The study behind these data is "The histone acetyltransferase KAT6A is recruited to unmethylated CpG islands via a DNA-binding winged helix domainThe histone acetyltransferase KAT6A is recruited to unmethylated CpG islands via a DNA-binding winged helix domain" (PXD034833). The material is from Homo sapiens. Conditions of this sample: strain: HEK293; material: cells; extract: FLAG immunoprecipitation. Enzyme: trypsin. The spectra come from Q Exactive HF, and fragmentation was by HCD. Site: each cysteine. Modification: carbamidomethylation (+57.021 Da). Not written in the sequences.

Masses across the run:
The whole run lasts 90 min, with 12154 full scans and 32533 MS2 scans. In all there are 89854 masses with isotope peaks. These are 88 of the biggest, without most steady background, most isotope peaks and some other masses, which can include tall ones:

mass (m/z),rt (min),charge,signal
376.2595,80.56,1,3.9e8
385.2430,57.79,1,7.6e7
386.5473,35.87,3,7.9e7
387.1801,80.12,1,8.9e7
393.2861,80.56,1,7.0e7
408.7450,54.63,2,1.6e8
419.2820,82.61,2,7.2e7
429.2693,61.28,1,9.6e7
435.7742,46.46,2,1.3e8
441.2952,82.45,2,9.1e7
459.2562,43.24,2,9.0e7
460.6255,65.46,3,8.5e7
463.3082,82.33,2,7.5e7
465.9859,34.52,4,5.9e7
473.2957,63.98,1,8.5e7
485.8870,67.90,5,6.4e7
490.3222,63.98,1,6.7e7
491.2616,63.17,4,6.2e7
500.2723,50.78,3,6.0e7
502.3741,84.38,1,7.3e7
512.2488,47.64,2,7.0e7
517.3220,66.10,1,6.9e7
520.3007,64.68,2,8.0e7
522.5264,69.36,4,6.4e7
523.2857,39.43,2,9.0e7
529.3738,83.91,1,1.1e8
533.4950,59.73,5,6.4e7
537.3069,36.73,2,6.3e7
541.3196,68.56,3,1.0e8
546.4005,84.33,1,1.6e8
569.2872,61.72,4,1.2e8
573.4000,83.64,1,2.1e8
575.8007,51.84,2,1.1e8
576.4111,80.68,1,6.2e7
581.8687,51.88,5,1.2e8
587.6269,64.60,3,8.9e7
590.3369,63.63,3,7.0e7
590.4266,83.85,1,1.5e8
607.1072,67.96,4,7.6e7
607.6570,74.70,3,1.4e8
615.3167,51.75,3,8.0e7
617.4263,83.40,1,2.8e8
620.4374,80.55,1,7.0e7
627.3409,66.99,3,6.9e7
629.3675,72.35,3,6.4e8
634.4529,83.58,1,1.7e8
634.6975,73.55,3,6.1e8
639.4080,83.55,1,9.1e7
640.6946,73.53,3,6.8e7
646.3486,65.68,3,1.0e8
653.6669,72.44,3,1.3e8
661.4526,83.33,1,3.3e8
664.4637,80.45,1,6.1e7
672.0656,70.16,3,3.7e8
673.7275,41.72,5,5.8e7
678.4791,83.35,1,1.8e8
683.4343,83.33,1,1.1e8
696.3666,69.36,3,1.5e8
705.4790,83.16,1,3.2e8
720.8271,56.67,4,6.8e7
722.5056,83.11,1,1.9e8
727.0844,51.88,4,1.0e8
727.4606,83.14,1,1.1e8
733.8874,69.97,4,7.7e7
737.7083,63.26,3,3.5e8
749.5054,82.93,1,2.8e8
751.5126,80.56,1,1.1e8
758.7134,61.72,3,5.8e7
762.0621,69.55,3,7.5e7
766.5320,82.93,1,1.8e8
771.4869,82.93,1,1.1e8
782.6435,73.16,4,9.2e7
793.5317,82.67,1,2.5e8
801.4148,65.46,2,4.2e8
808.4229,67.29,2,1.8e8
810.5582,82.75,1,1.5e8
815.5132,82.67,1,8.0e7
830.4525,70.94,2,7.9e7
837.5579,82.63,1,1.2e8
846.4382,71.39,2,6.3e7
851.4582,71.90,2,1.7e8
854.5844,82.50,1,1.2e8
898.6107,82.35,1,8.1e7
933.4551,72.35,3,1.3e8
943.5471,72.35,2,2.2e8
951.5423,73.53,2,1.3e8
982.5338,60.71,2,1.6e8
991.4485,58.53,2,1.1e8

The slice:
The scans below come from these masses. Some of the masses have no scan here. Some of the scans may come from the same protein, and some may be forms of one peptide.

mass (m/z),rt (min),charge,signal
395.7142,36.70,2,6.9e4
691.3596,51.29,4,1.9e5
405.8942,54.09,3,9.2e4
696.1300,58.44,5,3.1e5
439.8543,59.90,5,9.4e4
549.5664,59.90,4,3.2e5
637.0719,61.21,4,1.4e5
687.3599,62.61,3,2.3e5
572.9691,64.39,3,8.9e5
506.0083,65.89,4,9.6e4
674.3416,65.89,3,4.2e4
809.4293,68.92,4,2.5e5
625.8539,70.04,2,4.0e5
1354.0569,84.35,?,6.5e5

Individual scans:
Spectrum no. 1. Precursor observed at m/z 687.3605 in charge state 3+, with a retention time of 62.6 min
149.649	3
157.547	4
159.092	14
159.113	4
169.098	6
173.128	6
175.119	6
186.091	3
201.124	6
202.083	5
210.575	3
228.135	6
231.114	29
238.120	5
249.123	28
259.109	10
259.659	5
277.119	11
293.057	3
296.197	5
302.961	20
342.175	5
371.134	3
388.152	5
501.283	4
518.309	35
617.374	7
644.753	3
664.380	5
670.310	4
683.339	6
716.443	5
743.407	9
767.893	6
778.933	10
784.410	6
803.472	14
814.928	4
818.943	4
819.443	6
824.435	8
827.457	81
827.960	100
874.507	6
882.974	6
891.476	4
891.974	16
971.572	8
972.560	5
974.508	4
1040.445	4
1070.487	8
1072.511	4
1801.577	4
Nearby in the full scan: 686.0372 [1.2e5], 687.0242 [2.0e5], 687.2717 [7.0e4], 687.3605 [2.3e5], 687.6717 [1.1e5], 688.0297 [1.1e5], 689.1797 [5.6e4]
Explained peaks: 175.119 (y(1)), 518.309 (y(4)), 259.659 (y(4)²⁺), 617.374 (y(5)), 716.443 (y(6)), 803.472 (y(7)), 874.507 (y(8)), 971.572 (y(9)), 664.380 (y(12)²⁺), 743.407 (y(14)²⁺), 778.933 (y(15)²⁺), 827.457 (y(16)²⁺), 891.974 (y(17)²⁺), 277.119 (b(2)), 501.283 (y(4)-NH3), 818.943 (y(16)-NH3²⁺), 882.974 (y(17)-H2O²⁺), 259.109 (b(2)-H2O), 388.152 (b(3)-H2O), 1070.487 (b(10)-H2O), 249.123 (a(2)), 169.098 (internal PA), 296.197 (internal VVP), 819.443 (y(16)-NH3²⁺+i), 827.960 (y(16)²⁺+i)
Best candidate: EFEPASAREAPASVVPFVR isolated at M+1, 99%
From: Ubiquitin carboxyl-terminal hydrolase 39 (USP39, Q53GS9)

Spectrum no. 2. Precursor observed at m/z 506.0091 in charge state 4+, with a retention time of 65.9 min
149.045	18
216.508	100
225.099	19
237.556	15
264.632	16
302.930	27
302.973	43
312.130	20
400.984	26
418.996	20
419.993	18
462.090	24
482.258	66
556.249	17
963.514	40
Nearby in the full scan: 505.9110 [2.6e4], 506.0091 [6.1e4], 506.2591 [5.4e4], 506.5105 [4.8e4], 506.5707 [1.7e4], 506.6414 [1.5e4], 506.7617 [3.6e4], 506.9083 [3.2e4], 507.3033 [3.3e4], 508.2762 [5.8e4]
Explained peaks: 963.514 (y(8)), 482.258 (y(8)²⁺), 225.099 (b(2)), 312.130 (b(3)), 556.249 (b(5))
Best candidate: SHSPFQNFIPDEFKISK, 90%
From: Centrosome-associated protein ALMS1 (ALMS1, Q8TCU4)

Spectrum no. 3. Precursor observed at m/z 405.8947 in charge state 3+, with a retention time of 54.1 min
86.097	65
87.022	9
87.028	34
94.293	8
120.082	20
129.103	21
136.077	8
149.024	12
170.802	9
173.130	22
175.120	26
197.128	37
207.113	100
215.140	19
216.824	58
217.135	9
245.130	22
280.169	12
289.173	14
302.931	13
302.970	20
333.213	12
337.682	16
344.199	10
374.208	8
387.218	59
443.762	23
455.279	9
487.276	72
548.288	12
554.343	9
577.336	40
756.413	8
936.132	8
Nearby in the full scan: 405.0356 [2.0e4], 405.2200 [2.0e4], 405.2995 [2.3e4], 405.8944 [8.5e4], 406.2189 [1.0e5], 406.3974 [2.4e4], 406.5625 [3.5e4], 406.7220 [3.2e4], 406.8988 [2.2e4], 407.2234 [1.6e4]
Explained peaks: 175.120 (y(1)), 280.169 (y(4)²⁺), 337.682 (y(5)²⁺), 387.218 (y(6)²⁺), 443.762 (y(7)²⁺), 487.276 (y(8)²⁺), 756.413 (y(6)-NH3), 215.140 (a(2)), 86.097 (immonium L/I)
Best candidate: ELSLVDRLDR, 99%
From: Centrosome-associated protein ALMS1 (ALMS1, Q8TCU4)

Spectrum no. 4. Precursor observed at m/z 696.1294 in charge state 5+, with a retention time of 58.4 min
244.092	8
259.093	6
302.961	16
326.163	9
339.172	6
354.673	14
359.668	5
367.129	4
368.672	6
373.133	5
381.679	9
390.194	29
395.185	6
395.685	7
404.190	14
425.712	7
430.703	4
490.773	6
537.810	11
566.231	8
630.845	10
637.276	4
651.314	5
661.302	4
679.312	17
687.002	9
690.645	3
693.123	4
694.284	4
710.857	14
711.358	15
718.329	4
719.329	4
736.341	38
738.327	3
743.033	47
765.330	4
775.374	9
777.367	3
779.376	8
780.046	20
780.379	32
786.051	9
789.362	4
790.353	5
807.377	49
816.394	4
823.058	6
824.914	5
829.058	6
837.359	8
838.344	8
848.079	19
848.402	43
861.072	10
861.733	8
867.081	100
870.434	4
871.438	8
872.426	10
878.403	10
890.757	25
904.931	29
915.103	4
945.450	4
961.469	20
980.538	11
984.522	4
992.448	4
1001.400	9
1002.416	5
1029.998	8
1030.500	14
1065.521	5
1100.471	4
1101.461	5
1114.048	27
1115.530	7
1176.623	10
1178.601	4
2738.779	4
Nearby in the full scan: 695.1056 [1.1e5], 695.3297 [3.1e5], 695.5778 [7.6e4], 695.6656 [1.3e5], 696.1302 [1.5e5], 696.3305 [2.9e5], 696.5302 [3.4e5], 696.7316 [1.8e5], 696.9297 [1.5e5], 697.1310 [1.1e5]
Explained peaks: 537.810 (y(10)²⁺), 630.845 (y(12)²⁺), 710.857 (y(13)²⁺), 775.374 (y(14)²⁺), 824.914 (y(15)²⁺), 904.931 (y(16)²⁺), 961.469 (y(17)²⁺), 1029.998 (y(18)²⁺), 687.002 (y(18)³⁺), 1065.521 (y(19)²⁺), 1114.048 (y(20)²⁺), 743.033 (y(20)³⁺), 786.051 (y(21)³⁺), 829.058 (y(22)³⁺), 848.079 (y(23)³⁺), 867.081 (y(24)³⁺), 890.757 (y(25)³⁺), 566.231 (b(6)), 679.312 (b(7)), 736.341 (b(8)), 368.672 (b(8)²⁺), 807.377 (b(9)), 404.190 (b(9)²⁺), 878.403 (b(10)), 992.448 (b(12)), 816.394 (y(15)-NH3²⁺), 661.302 (b(7)-H2O), 718.329 (b(8)-H2O), 359.668 (b(8)-H2O²⁺), 789.362 (b(9)-H2O), 790.353 (b(9)-NH3), 395.185 (b(9)-H2O²⁺), 430.703 (b(10)-H2O²⁺), 1100.471 (b(22)-NH3²⁺), 779.376 (a(9)), 244.092 (internal GGE), 259.093 (internal EE), 373.133 (internal GGEE), 711.358 (y(13)²⁺+i), 1030.500 (y(18)²⁺+i)
Best candidate: AQHGDGLGAAGGEEPAHICVECGEGFVQGAALRR, 99%
From: Zinc finger protein 787 (ZNF787, Q6DD87)

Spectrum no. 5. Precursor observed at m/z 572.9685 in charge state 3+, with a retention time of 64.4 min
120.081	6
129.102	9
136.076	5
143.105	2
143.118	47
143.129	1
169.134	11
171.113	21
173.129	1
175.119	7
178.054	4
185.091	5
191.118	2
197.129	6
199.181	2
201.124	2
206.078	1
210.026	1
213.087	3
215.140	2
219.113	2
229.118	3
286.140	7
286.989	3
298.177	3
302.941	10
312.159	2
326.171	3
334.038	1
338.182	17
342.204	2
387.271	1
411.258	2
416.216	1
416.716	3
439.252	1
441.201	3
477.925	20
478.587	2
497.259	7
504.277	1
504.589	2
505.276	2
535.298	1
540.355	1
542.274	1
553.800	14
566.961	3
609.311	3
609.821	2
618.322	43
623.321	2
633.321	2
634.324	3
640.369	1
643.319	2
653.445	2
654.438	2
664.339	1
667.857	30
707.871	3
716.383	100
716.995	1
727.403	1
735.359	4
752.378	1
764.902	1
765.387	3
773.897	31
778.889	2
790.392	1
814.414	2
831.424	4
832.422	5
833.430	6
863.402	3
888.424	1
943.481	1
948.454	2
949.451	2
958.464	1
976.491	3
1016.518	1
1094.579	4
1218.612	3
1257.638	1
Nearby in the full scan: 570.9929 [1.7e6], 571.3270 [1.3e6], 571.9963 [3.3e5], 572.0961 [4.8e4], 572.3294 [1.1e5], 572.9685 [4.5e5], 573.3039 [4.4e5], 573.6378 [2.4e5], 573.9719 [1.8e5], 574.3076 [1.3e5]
Explained peaks: 175.119 (y(1)), 338.182 (y(2)), 623.321 (y(4)), 497.259 (y(7)²⁺), 553.800 (y(8)²⁺), 618.322 (y(9)²⁺), 667.857 (y(10)²⁺), 716.383 (y(11)²⁺), 477.925 (y(11)³⁺), 773.897 (y(12)²⁺), 171.113 (b(2)), 286.140 (b(3)), 1094.579 (b(10)), 863.402 (y(6)-NH3), 976.491 (y(7)-NH3), 1218.612 (y(9)-NH3), 609.311 (y(9)-H2O²⁺), 707.871 (y(11)-NH3²⁺), 765.387 (y(12)-NH3²⁺), 143.118 (a(2)), 566.961 (precursor-H2O³⁺), 169.134 (internal PV-CO), 185.091 (internal DP-CO), 197.129 (internal PV), 201.124 (internal LD-CO), 213.087 (internal DP), 229.118 (internal LD), 326.171 (internal LDP), 342.204 (internal VEI), 439.252 (internal PVEI), 441.201 (internal DPVE), 136.076 (immonium Y)
Best candidate: GLDPVEILQEREYR, 99%
From: SWI/SNF-related matrix-associated actin-dependent regulator of chromatin subfamily A member 4 (SMARCA4, P51532) (or a close relative)

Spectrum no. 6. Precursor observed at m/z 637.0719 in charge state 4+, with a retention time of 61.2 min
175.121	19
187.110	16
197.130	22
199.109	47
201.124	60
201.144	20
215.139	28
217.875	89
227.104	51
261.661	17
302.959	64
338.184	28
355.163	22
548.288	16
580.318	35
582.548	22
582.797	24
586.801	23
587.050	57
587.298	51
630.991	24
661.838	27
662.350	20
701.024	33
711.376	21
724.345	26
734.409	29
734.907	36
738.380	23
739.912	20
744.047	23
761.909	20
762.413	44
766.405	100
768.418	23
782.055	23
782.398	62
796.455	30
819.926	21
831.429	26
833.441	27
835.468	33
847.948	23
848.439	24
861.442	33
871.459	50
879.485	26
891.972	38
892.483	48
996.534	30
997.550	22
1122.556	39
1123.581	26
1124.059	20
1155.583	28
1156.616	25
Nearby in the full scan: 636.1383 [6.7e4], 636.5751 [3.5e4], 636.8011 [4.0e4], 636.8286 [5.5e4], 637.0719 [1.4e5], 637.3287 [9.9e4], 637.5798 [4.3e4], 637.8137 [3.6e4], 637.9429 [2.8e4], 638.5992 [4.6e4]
Explained peaks: 175.121 (y(1)), 338.184 (y(2)), 580.318 (y(4)), 766.405 (y(5)), 879.485 (y(6)), 1122.556 (y(8)), 661.838 (y(10)²⁺), 711.376 (y(11)²⁺), 761.909 (y(12)²⁺), 782.398 (y(19)³⁺), 201.124 (b(2))
Best candidate: VTPEQ(deam)TTQHTVSLNELWNKYR, 40%; or VTPEQTTQ(deam)HTVSLNELWNKYR, 40%; or VTPEQTTQHTVSLNELWNKYR isolated at M+1, 10%
From: Centrosome-associated protein ALMS1 (ALMS1, Q8TCU4)

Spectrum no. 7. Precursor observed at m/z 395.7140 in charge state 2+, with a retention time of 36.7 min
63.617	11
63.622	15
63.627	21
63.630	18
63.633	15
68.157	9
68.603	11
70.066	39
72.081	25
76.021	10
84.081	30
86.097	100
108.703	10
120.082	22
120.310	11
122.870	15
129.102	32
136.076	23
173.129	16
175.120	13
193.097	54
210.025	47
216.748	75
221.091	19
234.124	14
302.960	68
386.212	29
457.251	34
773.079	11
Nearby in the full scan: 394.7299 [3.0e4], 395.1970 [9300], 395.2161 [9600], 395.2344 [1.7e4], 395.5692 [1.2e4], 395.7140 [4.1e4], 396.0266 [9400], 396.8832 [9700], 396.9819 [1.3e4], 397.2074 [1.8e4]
Explained peaks: 175.120 (y(1)), 386.212 (y(4)), 457.251 (y(5)), 221.091 (b(2)), 193.097 (a(2)), 70.066 (immonium P), 86.097 (immonium L/I), 136.076 (immonium Y)
Best candidate: GYLAGPGR, 95%
From: Centrosome-associated protein ALMS1 (ALMS1, Q8TCU4)

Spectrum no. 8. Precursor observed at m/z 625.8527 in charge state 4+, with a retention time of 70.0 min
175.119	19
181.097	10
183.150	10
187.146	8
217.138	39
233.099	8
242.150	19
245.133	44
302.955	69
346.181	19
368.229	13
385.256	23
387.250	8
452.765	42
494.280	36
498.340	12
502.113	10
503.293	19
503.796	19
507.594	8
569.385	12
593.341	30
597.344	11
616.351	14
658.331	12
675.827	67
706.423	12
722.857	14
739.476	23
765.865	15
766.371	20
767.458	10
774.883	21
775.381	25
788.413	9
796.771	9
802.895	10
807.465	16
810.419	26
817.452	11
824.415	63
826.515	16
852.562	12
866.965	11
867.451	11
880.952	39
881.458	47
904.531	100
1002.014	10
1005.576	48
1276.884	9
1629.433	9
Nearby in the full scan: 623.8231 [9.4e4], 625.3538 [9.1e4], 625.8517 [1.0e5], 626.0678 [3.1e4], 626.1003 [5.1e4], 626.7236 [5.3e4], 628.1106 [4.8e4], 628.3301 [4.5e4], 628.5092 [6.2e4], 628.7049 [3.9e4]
Explained peaks: 175.119 (y(1)), 385.256 (y(3)), 498.340 (y(4)), 569.385 (y(5)), 739.476 (y(7)), 852.562 (y(8)), 675.827 (b(10)²⁺), 774.883 (b(12)²⁺), 824.415 (b(13)²⁺), 880.952 (b(14)²⁺), 368.229 (y(3)-NH3), 765.865 (b(12)-H2O²⁺), 766.371 (b(12)-NH3²⁺), 242.150 (internal LGA), 775.381 (b(12)²⁺+i), 881.458 (b(14)²⁺+i)
Best candidate: AHRDWYHRIDPTVLLGALPLR isolated at M+1, 90%
From: Phosphatidylglycerophosphatase and protein-tyrosine phosphatase 1 (PTPMT1, Q8WUK0)

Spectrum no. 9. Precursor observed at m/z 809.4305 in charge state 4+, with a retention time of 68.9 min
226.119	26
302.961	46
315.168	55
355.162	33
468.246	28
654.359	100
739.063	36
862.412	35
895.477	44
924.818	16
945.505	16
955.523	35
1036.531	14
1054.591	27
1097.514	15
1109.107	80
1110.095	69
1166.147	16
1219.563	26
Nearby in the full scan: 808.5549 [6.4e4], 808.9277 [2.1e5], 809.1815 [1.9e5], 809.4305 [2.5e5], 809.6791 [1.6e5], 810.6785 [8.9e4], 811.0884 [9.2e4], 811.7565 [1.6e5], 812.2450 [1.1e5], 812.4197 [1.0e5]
Explained peaks: 654.359 (y(7)), 955.523 (y(10)), 1054.591 (y(11)), 1109.107 (y(22)²⁺), 895.477 (y(26)³⁺), 315.168 (b(3)), 862.412 (b(16)²⁺), 226.119 (internal PQ), 355.162 (internal PQE), 468.246 (internal PQEL)
Best candidate: SNIFSPQELPGSHVTEDVLKVSTIPGPAGQK isolated at M+2, 60%
From: Centrosome-associated protein ALMS1 (ALMS1, Q8TCU4), if the peptide is right

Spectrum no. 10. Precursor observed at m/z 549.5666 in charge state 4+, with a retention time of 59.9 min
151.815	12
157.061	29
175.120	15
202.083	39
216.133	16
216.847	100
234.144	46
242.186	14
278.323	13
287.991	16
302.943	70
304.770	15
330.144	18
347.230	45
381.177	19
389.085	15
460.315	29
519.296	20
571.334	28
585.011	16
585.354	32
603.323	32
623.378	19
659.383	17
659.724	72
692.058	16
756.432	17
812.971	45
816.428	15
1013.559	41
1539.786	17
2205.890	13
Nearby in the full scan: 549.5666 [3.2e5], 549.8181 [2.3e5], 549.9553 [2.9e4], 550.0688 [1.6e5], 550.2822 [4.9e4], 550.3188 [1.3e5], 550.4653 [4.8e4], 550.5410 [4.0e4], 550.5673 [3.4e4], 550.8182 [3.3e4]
Explained peaks: 234.144 (y(2)), 347.230 (y(3)), 460.315 (y(4)), 623.378 (y(5)), 1013.559 (y(8)), 571.334 (y(9)²⁺), 756.432 (y(12)²⁺), 812.971 (y(13)²⁺), 585.011 (y(14)³⁺), 202.083 (b(2)), 330.144 (b(3)), 216.133 (y(2)-H2O), 519.296 (internal KFDK)
Best candidate: SNQIKIEQIKFDKYILSK, 99%
From: Centrosome-associated protein ALMS1 (ALMS1, Q8TCU4)

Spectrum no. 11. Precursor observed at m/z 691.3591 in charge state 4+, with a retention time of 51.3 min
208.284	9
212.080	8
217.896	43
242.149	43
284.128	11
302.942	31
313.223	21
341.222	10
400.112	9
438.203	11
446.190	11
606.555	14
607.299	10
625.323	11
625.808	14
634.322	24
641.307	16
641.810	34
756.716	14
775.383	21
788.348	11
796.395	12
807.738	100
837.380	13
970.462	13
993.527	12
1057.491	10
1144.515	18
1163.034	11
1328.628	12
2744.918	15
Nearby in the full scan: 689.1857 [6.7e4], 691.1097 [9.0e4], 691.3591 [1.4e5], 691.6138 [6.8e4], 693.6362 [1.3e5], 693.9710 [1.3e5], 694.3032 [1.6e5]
Explained peaks: 796.395 (y(6)), 970.462 (y(8)), 1057.491 (y(9)), 1144.515 (y(10)), 1328.628 (y(12)), 775.383 (y(22)³⁺), 807.738 (y(23)³⁺), 242.149 (b(3)), 341.222 (b(4)), 313.223 (a(4))
Best candidate: AIGVPGPADQKTGIQIASSSSYSNREK isolated at M+1, 90%
From: Centrosome-associated protein ALMS1 (ALMS1, Q8TCU4)

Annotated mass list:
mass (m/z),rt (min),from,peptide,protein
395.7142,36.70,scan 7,GYLAGPGR,ALMS1
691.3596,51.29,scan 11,AIGVPGPADQKTGIQIASSSSYSNREK isolated at M+1,ALMS1
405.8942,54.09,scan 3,ELSLVDRLDR,ALMS1
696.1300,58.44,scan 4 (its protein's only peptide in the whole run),AQHGDGLGAAGGEEPAHICVECGEGFVQGAALRR,ZNF787 (rests on one peptide)
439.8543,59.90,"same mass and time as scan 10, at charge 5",SNQIKIEQIKFDKYILSK,ALMS1
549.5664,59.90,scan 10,SNQIKIEQIKFDKYILSK,ALMS1
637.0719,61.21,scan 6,VTPEQ(deam)TTQHTVSLNELWNKYR (uncertain),ALMS1
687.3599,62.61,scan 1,EFEPASAREAPASVVPFVR isolated at M+1,USP39
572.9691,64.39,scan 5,GLDPVEILQEREYR,SMARCA4 (or a close relative)
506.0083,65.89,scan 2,SHSPFQNFIPDEFKISK,ALMS1
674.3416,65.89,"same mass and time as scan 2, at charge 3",SHSPFQNFIPDEFKISK,ALMS1
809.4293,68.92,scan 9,SNIFSPQELPGSHVTEDVLKVSTIPGPAGQK isolated at M+2 (uncertain),"ALMS1, if the peptide is right"
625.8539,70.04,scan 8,AHRDWYHRIDPTVLLGALPLR isolated at M+1,PTPMT1
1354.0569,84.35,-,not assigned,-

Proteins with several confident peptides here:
- Scans 2, 3, 6, 7, 10 and 11: 6 peptides of Centrosome-associated protein ALMS1 (ALMS1, Q8TCU4). These scans cover residues 1875-1901, 2650-2666, 3586-3606, 3622-3631, 3706-3723 and 4015-4022 of its 4168 residues. Scan 9 may belong here too.